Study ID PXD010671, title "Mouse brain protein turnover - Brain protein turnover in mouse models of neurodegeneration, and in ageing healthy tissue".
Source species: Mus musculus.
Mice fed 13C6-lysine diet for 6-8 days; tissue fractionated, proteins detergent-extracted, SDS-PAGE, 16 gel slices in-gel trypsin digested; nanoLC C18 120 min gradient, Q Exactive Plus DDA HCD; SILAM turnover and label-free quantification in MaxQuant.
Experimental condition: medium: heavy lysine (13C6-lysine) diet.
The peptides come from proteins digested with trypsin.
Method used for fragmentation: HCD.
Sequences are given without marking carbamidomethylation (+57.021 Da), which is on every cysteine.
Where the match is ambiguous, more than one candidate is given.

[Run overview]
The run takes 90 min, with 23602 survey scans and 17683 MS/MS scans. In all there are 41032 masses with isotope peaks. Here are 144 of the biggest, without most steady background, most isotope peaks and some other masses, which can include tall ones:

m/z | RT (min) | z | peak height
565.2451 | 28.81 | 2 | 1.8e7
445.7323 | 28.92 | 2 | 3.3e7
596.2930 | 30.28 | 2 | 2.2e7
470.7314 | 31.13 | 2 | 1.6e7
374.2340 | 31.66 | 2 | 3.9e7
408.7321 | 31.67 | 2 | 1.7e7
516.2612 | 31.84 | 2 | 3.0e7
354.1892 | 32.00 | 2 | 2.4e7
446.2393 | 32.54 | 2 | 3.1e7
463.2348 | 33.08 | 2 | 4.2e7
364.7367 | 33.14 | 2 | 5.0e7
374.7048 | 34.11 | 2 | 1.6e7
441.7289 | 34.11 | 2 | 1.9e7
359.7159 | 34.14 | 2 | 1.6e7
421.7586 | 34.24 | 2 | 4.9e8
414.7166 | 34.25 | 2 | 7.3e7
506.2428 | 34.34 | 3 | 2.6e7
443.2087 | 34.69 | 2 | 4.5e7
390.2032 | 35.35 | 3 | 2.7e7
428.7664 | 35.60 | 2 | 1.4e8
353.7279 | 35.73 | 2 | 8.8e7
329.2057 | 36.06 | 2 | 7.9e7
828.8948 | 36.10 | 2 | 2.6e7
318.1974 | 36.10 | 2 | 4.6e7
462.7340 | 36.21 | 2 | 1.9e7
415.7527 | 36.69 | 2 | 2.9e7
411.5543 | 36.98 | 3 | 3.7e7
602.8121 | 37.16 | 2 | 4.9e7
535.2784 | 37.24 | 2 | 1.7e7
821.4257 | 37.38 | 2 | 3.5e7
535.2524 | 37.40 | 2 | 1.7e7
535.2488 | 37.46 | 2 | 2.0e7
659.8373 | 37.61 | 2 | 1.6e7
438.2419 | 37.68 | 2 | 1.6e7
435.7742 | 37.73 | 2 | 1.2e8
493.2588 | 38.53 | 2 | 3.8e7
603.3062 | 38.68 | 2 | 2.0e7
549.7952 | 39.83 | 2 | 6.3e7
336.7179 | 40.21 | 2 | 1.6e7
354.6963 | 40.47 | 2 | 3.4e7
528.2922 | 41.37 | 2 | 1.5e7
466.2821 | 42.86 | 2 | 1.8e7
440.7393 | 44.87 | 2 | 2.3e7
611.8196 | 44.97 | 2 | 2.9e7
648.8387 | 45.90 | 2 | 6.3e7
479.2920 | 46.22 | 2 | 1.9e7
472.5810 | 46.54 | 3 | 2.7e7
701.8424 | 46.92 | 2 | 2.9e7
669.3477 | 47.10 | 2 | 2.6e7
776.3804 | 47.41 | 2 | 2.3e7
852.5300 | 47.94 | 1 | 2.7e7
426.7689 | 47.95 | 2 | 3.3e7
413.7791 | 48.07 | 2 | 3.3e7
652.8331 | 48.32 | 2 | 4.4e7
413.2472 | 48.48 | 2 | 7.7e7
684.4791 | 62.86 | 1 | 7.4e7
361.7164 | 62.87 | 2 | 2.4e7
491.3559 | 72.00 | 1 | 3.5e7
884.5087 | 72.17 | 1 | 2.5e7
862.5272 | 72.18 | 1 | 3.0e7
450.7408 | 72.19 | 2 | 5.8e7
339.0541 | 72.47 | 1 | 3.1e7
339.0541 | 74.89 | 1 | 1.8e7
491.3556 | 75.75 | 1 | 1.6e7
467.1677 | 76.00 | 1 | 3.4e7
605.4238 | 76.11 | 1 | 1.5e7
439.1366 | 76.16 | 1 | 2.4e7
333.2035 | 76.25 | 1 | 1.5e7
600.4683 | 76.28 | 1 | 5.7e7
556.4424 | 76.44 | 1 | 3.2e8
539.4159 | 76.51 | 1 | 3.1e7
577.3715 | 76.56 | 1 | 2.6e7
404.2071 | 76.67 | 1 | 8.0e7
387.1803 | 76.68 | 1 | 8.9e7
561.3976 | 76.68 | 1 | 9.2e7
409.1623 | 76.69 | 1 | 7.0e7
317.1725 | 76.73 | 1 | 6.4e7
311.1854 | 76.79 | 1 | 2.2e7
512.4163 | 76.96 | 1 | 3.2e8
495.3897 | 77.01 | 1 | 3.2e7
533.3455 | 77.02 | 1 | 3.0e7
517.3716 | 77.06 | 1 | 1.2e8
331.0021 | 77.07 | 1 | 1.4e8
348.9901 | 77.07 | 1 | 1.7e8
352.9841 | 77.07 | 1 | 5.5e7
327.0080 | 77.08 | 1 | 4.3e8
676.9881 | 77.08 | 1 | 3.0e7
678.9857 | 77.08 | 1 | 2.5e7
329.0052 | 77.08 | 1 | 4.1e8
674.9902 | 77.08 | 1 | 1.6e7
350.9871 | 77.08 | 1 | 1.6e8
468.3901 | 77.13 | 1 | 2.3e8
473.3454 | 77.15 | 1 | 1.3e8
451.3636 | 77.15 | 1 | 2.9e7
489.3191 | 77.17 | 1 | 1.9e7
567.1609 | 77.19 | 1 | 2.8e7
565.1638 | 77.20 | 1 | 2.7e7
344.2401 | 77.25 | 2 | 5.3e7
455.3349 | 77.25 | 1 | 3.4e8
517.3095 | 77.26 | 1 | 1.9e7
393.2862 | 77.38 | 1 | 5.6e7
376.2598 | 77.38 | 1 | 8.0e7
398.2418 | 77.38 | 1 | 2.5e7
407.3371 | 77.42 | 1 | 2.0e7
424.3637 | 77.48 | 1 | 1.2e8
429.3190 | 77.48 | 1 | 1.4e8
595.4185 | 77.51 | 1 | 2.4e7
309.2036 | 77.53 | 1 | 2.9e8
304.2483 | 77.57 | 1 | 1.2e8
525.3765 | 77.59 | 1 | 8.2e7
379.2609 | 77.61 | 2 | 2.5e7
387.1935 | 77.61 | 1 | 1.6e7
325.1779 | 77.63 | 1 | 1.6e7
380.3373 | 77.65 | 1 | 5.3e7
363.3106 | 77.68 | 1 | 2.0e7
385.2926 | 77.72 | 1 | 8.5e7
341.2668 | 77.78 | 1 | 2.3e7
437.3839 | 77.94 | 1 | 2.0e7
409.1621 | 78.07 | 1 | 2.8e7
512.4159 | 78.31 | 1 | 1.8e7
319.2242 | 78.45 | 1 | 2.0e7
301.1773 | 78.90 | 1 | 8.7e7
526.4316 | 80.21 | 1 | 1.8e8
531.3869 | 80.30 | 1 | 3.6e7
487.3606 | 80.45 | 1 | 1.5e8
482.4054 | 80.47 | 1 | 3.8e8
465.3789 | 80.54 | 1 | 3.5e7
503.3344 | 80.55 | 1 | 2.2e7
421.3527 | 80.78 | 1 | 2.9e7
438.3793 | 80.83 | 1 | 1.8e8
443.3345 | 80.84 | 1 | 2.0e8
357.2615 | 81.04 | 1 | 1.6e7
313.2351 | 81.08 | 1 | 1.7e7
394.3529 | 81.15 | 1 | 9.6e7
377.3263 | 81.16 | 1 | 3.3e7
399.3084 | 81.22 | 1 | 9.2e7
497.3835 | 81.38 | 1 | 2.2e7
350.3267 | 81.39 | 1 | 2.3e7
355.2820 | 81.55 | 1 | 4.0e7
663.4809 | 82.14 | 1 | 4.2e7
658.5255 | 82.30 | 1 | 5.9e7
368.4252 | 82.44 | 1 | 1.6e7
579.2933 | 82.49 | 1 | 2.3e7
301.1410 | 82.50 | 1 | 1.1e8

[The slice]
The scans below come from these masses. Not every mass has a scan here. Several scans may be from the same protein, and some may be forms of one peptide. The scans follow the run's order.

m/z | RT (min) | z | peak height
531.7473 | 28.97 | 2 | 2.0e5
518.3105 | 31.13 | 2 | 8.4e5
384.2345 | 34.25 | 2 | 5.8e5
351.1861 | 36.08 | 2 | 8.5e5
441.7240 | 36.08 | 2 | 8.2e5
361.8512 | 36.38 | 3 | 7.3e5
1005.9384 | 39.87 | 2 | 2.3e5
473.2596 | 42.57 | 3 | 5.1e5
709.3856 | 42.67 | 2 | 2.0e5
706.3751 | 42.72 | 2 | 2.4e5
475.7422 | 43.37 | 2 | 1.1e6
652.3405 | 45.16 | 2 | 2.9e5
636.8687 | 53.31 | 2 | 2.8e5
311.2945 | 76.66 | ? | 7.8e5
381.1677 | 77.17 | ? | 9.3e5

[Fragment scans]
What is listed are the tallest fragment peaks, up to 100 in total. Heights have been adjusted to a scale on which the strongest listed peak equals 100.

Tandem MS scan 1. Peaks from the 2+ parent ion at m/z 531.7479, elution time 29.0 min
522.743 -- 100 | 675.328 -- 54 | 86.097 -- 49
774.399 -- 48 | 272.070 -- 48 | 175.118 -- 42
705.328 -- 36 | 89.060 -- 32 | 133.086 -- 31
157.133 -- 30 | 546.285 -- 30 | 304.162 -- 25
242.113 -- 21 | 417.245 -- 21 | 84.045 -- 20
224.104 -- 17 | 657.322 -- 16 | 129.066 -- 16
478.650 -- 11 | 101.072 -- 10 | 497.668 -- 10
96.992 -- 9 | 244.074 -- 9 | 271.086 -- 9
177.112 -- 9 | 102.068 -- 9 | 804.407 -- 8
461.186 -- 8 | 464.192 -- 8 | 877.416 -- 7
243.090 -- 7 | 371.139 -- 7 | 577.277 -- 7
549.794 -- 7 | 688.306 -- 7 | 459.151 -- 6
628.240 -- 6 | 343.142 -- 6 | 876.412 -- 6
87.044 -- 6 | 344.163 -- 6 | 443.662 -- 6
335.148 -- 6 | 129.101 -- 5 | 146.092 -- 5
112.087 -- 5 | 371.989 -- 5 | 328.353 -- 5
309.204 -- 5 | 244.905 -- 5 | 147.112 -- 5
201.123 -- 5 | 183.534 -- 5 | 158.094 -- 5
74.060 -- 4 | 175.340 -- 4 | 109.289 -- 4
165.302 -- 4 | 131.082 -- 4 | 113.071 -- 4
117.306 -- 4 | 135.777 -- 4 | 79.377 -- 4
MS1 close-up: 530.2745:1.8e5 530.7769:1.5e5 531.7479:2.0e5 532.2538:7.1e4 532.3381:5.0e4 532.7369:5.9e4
Peptide: QCVEEIER
Conf.: 99%
Peak assignments: precursor-H2O(2+) (522.743), y5 (675.328), Imm-L/I (86.097), y6 (774.399), b2-NH3 (272.070), y1 (175.118), y4 (546.285), y2 (304.162), y3 (417.245), Imm-E-H2O (84.045), y5-H2O (657.322), a1 (101.072), b2-H2O (271.086), b3-NH3 (371.139), b5-H2O (628.240), Imm-R-NH3 (112.087), y1-NH3 (158.094)
Probable second peptide in the scan: GTTVQLECR [z=2] - y2 (335.148), y3 (464.192), y4 (577.277), y5 (705.328), y6 (804.407)

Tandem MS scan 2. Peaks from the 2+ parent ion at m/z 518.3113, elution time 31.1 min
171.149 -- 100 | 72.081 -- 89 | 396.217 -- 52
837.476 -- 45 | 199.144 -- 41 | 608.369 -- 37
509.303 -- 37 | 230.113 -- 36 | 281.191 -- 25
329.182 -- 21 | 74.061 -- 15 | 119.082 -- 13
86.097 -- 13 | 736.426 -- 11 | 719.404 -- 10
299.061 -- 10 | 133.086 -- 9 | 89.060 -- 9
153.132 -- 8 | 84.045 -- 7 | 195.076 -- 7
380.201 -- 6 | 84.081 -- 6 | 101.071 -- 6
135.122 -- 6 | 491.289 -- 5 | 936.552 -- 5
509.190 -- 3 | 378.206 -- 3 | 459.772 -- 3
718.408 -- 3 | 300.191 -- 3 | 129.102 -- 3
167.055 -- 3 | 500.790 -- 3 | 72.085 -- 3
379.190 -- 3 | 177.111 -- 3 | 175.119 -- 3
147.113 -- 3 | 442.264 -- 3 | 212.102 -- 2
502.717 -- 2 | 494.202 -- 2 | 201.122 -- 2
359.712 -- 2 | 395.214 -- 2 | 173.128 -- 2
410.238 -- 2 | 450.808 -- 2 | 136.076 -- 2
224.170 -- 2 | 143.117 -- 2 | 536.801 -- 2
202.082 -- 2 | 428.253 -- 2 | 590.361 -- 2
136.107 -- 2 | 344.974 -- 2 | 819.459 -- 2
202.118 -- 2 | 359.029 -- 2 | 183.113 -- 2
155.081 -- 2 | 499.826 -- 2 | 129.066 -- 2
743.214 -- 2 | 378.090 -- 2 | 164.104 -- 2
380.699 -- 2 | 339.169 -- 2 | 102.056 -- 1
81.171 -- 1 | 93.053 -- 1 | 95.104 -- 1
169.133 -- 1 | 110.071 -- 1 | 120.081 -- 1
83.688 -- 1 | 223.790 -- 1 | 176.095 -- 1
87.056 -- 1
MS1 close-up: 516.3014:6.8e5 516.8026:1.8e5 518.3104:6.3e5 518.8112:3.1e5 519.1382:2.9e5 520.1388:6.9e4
Peptide: VVTLGLDGAGK[Label:13C(6)]
Conf.: 95%
Peak assignments: a2 (171.149), Imm-V (72.081), y9 (837.476), b2 (199.144), precursor-H2O(2+) (509.303), y3 (281.191), Imm-T (74.061), Imm-L/I (86.097), y8 (736.426), y8-NH3 (719.404), y1 (153.132), internal GA-CO (101.071), y1-H2O (135.122), y10 (936.552), y10-H2O(2+) (459.772), b3 (300.191), internal VT (201.122), y8-H2O(2+) (359.712), internal VT-CO (173.128), y9-H2O(2+) (410.238), y1-NH3 (136.107), y9-H2O (819.459), internal VT-H2O (183.113), internal GA (129.066)

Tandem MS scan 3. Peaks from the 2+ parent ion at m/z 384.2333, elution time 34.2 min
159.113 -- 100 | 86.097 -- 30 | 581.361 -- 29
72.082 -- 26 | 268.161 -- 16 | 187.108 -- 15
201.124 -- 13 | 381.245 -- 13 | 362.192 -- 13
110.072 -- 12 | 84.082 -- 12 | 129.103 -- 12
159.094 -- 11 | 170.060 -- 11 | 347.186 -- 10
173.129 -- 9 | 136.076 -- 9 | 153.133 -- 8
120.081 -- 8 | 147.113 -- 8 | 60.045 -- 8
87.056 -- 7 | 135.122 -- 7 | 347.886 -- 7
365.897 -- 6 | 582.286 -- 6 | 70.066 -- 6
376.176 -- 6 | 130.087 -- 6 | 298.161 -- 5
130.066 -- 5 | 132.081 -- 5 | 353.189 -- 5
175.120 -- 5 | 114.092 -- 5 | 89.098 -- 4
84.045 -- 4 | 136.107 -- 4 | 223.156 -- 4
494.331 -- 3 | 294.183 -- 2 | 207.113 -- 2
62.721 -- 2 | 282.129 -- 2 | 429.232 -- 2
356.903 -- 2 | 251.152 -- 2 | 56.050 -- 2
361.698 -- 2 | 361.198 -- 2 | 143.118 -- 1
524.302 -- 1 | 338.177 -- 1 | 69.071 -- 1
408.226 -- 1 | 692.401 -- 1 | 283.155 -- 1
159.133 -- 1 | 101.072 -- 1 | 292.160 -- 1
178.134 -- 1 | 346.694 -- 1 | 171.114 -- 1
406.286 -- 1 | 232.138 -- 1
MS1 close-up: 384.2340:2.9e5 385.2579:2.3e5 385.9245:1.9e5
Peptide: SVSLLDK[Label:13C(6)]
Conf.: 99%
Peak assignments: a2 (159.113), Imm-L/I (86.097), y5 (581.361), Imm-V (72.082), y2 (268.161), b2 (187.108), internal SL (201.124), y3 (381.245), internal SL-CO (173.129), y1 (153.133), a1 (60.045), y1-H2O (135.122), y1-NH3 (136.107), y4 (494.331), internal SLLD (429.232)

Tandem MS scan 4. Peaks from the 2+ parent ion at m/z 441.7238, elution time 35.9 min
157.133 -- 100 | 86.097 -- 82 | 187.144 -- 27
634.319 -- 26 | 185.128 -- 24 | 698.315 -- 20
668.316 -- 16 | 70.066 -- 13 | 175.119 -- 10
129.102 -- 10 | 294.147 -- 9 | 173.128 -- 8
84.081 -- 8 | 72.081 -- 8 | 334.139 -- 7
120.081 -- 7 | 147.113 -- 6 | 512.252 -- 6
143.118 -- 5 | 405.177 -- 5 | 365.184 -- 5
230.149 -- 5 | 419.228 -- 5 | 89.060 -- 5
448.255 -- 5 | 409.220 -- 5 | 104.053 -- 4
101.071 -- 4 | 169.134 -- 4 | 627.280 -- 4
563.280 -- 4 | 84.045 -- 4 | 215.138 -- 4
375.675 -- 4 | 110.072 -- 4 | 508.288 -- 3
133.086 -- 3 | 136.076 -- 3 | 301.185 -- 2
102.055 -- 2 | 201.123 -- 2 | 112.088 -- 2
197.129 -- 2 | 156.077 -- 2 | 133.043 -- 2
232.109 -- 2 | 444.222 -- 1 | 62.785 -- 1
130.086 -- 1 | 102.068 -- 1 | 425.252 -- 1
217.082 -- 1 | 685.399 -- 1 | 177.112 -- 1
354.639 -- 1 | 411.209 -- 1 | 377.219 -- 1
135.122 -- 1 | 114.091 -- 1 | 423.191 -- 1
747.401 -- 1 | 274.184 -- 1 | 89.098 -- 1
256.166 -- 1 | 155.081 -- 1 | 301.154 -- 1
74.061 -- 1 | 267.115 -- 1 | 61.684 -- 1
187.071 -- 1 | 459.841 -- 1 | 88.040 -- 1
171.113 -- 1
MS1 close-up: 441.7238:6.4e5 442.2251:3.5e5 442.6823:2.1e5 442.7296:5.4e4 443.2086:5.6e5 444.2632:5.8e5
Peptide: AIADFAM[Oxidation]K
Conf.: 99%
Peak assignments: a2 (157.133), Imm-L/I (86.097), y6-CH4SO (634.319), b2 (185.128), y6 (698.315), y1-H2O (129.102), y2 (294.147), Imm-K-NH3 (84.081), internal ADF (334.139), Imm-F (120.081), y1 (147.113), y4 (512.252), internal ADFA (405.177), y3 (365.184), y2-CH4SO (230.149), y4-CH4SO (448.255), Imm-M (104.053), y5 (627.280), y5-CH4SO (563.280), y3-CH4SO (301.185), y1-NH3 (130.086), y7-CH4SO (747.401), b3 (256.166), internal AD (187.071), Imm-D (88.040)

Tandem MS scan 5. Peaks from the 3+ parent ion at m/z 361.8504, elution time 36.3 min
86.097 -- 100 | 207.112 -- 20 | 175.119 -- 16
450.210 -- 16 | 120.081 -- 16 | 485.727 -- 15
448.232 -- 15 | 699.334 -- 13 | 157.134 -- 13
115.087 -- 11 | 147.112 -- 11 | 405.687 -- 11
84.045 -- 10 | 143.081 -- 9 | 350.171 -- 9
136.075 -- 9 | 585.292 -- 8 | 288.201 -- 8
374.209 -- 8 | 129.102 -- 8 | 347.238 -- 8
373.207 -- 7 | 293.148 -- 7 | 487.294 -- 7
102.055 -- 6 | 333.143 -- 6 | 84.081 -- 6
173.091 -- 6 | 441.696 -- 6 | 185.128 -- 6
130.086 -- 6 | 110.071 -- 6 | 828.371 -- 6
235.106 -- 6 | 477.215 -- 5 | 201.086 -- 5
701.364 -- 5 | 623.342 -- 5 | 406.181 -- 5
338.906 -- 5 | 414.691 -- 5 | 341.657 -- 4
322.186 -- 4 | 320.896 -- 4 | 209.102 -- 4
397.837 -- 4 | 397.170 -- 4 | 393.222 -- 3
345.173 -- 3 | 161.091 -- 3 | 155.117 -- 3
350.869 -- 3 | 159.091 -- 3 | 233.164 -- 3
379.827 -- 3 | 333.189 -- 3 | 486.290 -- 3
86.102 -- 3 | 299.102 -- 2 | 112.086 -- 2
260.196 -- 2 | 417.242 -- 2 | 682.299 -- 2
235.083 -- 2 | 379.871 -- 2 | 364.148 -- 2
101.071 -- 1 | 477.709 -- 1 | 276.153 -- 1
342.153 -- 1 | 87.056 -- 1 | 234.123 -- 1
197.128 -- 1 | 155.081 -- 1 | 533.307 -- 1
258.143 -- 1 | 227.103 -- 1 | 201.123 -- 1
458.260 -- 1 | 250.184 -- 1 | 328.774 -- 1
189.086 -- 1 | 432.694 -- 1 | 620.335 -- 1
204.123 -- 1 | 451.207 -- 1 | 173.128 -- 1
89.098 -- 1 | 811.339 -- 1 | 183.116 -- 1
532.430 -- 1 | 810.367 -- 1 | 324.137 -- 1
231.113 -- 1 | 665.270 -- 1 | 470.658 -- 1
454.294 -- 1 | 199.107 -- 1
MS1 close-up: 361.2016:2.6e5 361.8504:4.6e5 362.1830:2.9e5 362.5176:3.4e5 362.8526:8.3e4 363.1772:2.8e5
Peptide: LAAENHCLR
Conf.: 99%
Peak assignments: Imm-L/I (86.097), y1 (175.119), y7(2+) (450.210), y8(2+) (485.727), y3 (448.232), y5 (699.334), a2 (157.134), internal AA-CO (115.087), y6-H2O(2+) (405.687), Imm-E-H2O (84.045), internal AA (143.081), y5(2+) (350.171), y4 (585.292), y2 (288.201), y4(2+) (293.148), Imm-E (102.055), internal AE-CO (173.091), y7-NH3(2+) (441.696), b2 (185.128), Imm-H (110.071), y6 (828.371), y8-NH3(2+) (477.215), internal AE (201.086), y6-NH3(2+) (406.181), y6(2+) (414.691), y5-NH3(2+) (341.657), Imm-R-NH3 (112.086), y5-NH3 (682.299), Imm-N (87.056), y6-NH3 (811.339), y6-H2O (810.367)

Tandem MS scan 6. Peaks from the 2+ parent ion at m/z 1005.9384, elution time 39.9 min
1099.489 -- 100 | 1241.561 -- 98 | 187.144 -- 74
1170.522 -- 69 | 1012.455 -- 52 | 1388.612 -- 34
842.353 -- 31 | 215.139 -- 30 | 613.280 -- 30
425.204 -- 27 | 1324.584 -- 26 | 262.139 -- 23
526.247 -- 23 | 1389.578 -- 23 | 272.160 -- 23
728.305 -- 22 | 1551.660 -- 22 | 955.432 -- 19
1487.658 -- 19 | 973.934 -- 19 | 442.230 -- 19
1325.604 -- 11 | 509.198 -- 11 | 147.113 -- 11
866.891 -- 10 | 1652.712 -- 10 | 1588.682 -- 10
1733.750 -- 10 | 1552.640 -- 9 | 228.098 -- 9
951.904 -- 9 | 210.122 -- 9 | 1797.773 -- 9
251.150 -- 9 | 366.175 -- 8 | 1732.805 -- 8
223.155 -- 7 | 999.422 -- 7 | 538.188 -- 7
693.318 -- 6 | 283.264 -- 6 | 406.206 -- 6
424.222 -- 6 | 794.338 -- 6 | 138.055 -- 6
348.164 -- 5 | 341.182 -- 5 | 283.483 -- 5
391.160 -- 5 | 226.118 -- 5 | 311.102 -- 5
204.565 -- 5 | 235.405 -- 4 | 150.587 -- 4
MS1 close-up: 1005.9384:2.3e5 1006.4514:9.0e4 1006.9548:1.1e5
Peptide: TIGSTYM[Oxidation]AASGLNDSTYDK
Conf.: 90%
Peak assignments: y10 (1099.489), y12 (1241.561), a2 (187.144), y11 (1170.522), y9 (1012.455), y13 (1388.612), y7 (842.353), b2 (215.139), y5 (613.280), y3 (425.204), y2 (262.139), y4 (526.247), b3 (272.160), y6 (728.305), y14 (1551.660), y8 (955.432), y14-CH4SO (1487.658), b5-H2O (442.230), y1 (147.113), y15 (1652.712), b4-H2O (341.182)

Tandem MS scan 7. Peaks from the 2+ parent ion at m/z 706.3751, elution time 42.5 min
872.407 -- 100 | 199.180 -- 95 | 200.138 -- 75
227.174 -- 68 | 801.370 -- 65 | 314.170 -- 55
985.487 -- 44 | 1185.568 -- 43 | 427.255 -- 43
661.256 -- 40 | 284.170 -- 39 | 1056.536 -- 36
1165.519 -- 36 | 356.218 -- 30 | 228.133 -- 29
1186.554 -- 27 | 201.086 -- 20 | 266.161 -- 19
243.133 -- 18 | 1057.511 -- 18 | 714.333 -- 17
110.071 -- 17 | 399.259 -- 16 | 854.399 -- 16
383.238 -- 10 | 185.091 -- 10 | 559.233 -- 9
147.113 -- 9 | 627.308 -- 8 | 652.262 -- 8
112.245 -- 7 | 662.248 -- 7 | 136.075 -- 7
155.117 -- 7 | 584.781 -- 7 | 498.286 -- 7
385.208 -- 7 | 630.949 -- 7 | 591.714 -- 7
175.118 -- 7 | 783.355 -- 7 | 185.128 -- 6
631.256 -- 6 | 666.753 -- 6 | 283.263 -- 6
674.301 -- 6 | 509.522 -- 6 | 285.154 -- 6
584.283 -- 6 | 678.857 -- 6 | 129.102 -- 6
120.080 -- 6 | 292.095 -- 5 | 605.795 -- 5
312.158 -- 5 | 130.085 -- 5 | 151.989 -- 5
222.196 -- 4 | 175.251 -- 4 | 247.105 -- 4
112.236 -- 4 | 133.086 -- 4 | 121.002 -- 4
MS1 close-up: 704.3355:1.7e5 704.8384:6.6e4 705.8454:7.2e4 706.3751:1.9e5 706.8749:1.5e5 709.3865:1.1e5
Peptide: ILEALASSEDVHK
Conf.: 99%
Peak assignments: y8 (872.407), a2 (199.180), b2 (227.174), y7 (801.370), internal LEA (314.170), y9 (985.487), y11 (1185.568), b4 (427.255), y2 (284.170), y10 (1056.536), b3 (356.218), internal EA (201.086), y2-H2O (266.161), internal LE (243.133), y6 (714.333), Imm-H (110.071), a4 (399.259), y8-H2O (854.399), y3 (383.238), y1 (147.113), y5 (627.308), y11-NH3(2+) (584.781), internal EALA (385.208), y7-H2O (783.355), internal AL (185.128), y11-H2O(2+) (584.283), y1-H2O (129.102), y1-NH3 (130.085)

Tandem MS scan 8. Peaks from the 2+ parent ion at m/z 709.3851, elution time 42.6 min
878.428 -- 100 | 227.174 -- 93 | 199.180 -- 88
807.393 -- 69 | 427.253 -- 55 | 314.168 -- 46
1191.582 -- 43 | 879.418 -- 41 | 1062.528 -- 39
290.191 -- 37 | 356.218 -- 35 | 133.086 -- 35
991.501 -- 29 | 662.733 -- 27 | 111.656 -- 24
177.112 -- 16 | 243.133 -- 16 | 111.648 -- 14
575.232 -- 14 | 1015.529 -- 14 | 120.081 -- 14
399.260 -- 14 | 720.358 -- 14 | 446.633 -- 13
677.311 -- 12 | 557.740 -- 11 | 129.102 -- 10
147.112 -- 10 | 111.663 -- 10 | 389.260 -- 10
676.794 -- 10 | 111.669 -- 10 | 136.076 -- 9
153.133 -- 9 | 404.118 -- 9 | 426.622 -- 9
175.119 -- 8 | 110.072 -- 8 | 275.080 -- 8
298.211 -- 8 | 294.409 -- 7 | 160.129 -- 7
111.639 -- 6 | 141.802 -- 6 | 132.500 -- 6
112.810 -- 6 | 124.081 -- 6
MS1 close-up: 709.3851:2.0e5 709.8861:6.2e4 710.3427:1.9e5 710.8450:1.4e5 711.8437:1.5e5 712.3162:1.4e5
Relative to scan 7, the neutral mass is about 6.02 Da heavier. The peaks in common include that scan's b2, b3 and b4. Shifted by that mass: scan 7's y1 to 153.133, y2 to 290.191, y3 to 389.260, y6 to 720.358, y7 to 807.393.
Peptide: ILEALASSEDVHK[Label:13C(6)]
Conf.: 99%
Peak assignments: y8 (878.428), b2 (227.174), a2 (199.180), y7 (807.393), b4 (427.253), internal LEA (314.168), y11 (1191.582), y2 (290.191), b3 (356.218), y9 (991.501), internal LE (243.133), a4 (399.260), y6 (720.358), y3 (389.260), y1 (153.133), Imm-H (110.072)

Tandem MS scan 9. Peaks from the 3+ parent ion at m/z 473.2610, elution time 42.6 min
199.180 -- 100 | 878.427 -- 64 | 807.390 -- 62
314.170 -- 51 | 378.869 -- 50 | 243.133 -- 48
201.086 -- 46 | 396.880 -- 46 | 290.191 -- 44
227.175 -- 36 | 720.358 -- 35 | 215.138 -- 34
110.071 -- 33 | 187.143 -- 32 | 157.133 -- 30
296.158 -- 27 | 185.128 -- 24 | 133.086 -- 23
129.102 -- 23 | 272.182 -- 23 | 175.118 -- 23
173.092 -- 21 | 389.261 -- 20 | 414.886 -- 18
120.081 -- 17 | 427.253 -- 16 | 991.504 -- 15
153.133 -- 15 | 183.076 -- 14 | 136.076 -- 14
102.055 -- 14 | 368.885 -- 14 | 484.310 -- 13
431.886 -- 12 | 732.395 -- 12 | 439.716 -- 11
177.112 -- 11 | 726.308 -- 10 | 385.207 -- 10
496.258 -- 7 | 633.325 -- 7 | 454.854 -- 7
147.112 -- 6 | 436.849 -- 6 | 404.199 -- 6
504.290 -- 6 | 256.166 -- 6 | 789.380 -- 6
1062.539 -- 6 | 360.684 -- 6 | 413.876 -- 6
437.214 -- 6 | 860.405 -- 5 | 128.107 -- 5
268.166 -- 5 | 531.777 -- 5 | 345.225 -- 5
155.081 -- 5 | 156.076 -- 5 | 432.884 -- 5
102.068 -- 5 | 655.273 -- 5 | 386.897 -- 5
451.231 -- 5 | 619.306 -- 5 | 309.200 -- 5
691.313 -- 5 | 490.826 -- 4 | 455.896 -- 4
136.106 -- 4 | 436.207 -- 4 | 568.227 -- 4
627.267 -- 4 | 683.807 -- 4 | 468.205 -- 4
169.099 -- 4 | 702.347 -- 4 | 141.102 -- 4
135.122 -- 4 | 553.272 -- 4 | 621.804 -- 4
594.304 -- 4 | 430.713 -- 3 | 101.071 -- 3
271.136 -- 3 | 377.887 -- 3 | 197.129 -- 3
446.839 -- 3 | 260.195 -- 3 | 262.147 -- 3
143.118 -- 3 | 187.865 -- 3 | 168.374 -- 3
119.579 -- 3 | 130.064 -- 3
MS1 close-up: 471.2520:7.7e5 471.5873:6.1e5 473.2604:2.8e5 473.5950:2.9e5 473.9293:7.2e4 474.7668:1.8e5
The same neutral mass as scan 8, at another charge and at about the same time. The peaks in common include scan 8's b4, y1, y2, y3, y6, y7, y8 and y9.
Peptide: ILEALASSEDVHK[Label:13C(6)]
Conf.: 99%
Peak assignments: a2 (199.180), y8 (878.427), y7 (807.390), internal LEA (314.170), y2 (290.191), b2 (227.175), y6 (720.358), Imm-H (110.071), internal LEA-H2O (296.158), y2-H2O (272.182), y3 (389.261), b4 (427.253), y9 (991.504), y1 (153.133), Imm-E (102.055), y8(2+) (439.716), internal EALA (385.207), y9(2+) (496.258), y5 (633.325), y7(2+) (404.199), y4 (504.290), internal ALA (256.166), y7-H2O (789.380), y10 (1062.539), y6(2+) (360.684), y10(2+) (531.777), y1-NH3 (136.106), y6-H2O (702.347), y1-H2O (135.122), y8-H2O(2+) (430.713)

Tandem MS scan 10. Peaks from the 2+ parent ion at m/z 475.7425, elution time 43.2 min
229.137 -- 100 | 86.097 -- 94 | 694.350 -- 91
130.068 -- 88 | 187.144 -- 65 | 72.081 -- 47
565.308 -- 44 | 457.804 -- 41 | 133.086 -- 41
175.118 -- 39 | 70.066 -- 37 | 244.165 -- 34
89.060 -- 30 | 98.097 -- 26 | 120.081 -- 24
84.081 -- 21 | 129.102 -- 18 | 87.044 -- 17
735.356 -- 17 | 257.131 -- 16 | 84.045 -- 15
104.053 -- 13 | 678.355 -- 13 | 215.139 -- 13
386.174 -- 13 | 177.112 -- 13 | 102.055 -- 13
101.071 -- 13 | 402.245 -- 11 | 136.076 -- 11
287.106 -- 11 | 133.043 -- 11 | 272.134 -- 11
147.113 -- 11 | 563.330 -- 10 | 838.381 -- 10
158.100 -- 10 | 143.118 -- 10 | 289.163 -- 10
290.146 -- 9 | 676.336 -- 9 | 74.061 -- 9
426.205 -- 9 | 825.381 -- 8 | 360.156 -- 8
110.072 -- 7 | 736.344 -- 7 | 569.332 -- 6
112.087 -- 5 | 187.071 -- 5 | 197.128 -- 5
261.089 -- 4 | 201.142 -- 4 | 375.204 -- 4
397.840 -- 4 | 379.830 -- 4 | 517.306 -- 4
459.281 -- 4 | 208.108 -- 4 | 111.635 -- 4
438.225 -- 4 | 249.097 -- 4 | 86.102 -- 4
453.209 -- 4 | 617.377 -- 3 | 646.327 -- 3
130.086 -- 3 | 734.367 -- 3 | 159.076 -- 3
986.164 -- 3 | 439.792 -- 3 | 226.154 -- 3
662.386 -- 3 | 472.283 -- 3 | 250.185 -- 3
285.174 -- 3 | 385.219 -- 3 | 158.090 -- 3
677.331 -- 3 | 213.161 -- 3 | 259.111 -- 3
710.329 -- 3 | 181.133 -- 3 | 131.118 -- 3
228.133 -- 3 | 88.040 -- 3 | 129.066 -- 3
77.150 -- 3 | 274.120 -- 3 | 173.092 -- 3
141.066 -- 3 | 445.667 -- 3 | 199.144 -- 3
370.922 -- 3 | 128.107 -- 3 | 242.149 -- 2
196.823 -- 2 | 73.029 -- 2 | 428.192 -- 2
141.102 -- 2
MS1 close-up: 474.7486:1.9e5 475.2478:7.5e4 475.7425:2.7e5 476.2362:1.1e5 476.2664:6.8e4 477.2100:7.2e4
Peptide: QQEFKDR
Conf.: 90%
Peak assignments: y5 (694.350), y4 (565.308), y1 (175.118), Imm-F (120.081), Imm-K-NH3 (84.081), Imm-E-H2O (84.045), Imm-E (102.055), a1 (101.071), y2-H2O (272.134), y2 (290.146), y5-H2O (676.336), Imm-R-NH3 (112.087), y1-NH3 (158.090), Imm-D (88.040)

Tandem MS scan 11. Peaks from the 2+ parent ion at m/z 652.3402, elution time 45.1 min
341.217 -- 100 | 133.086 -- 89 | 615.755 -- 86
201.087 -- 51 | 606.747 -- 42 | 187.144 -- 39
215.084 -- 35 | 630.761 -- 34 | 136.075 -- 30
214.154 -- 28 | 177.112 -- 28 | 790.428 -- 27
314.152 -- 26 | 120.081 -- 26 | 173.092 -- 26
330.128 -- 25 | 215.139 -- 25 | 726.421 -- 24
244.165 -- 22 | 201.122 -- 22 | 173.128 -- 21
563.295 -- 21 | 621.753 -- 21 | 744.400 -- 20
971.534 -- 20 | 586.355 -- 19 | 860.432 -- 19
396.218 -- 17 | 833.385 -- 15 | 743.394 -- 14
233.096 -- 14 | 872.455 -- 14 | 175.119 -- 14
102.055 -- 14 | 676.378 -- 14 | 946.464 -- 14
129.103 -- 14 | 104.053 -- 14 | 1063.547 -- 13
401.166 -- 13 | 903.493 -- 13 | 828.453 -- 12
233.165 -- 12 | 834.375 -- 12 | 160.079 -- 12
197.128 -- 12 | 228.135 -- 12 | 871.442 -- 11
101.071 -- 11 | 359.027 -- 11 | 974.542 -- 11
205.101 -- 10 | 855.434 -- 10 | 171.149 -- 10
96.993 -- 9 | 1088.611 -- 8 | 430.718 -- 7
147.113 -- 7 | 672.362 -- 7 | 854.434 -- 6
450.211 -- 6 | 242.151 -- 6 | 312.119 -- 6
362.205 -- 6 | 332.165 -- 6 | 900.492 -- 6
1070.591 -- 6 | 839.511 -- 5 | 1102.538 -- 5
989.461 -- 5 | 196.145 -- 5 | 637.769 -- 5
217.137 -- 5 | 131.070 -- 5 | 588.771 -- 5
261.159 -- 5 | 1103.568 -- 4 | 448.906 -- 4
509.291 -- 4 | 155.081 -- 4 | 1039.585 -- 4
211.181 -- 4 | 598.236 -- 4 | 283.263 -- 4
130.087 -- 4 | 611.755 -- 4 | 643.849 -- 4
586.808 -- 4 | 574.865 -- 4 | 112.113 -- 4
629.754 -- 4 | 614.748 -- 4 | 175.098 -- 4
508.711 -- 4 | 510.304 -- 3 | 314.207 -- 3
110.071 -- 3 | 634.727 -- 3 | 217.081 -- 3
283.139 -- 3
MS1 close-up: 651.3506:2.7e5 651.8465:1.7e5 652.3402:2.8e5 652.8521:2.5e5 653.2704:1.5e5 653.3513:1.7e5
Peptide: AEEALNLLM[Oxidation]QR
Conf.: 99%
Peak assignments: b2 (201.087), y6 (790.428), a2 (173.092), b3 (330.128), y6-CH4SO (726.421), y4 (563.295), y1 (175.119), Imm-E (102.055), y5 (676.378), Imm-M (104.053), b4 (401.166), Imm-Q (101.071), y8 (974.542), y3 (450.211), b3-H2O (312.119), y7-CH4SO (839.511), y9-CH4SO (1039.585)
Probable second peptide in the scan: TIFINQPQLTK [z=2] - y1 (147.113), b2 (215.139), b3 (362.205), y5 (586.355), y7 (828.453), y9 (1088.611)

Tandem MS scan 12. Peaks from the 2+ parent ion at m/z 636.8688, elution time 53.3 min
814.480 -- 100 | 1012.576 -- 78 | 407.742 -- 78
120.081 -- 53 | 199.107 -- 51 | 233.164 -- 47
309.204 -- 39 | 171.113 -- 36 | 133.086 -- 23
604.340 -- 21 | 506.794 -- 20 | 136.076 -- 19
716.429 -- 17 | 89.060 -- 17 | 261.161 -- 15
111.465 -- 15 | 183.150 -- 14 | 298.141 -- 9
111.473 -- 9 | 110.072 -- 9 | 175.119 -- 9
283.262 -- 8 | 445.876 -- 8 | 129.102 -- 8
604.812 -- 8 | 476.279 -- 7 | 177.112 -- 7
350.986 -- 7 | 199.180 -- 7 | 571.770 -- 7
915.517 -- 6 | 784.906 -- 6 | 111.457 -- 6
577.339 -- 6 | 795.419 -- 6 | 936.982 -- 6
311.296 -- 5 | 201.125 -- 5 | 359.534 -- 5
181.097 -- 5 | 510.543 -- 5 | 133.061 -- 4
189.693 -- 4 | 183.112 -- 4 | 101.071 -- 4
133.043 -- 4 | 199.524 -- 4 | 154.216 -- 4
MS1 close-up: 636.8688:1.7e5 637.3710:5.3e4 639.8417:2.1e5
Peptide: LFPTPLQTLSR
Conf.: 99%
Peak assignments: y7 (814.480), y9 (1012.576), y7(2+) (407.742), Imm-F (120.081), internal PT (199.107), a2 (233.164), internal PT-CO (171.113), y5 (604.340), y9(2+) (506.794), b2 (261.161), y1 (175.119), y4 (476.279), y8 (915.517), internal LS (201.125), internal PT-H2O (181.097), internal LS-H2O (183.112), Imm-Q (101.071)

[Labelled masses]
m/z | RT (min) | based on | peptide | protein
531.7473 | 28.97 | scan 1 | QCVEEIER | Bcr
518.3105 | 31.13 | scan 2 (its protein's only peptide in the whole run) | VVTLGLDGAGK[Label:13C(6)] | Trim23 (rests on one peptide)
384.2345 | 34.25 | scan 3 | SVSLLDK[Label:13C(6)] | Lnpep (or a close relative)
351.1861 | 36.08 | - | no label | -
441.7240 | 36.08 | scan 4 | AIADFAM[Oxidation]K | Adcy5
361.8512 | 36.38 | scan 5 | LAAENHCLR | Adcy5 (or a close relative)
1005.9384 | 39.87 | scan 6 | TIGSTYM[Oxidation]AASGLNDSTYDK | Adcy5
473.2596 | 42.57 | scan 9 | ILEALASSEDVHK[Label:13C(6)] | Lnpep
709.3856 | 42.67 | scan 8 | ILEALASSEDVHK[Label:13C(6)] | Lnpep
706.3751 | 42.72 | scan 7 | ILEALASSEDVHK | Lnpep
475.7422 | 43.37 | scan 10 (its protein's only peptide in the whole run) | QQEFKDR | Tnfrsf19 (rests on one peptide)
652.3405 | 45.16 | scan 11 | AEEALNLLM[Oxidation]QR | Cd109
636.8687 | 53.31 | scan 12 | LFPTPLQTLSR | Adcy5
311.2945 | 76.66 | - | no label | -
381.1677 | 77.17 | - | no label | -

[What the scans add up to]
- Scans 3, 7, 8 and 9: 2 peptides of Leucyl-cystinyl aminopeptidase (Lnpep, Q8C129). These scans cover residues 670-676 and 893-905 of its 1025 residues. 1 of the peptides could also come from a close relative.
- Scans 4, 5, 6 and 12: 4 peptides of Adenylate cyclase type 5 (Adcy5, P84309). These scans cover residues 505-513, 816-826, 1125-1143 and 1151-1158 of its 1262 residues. 1 of the peptides could also come from a close relative.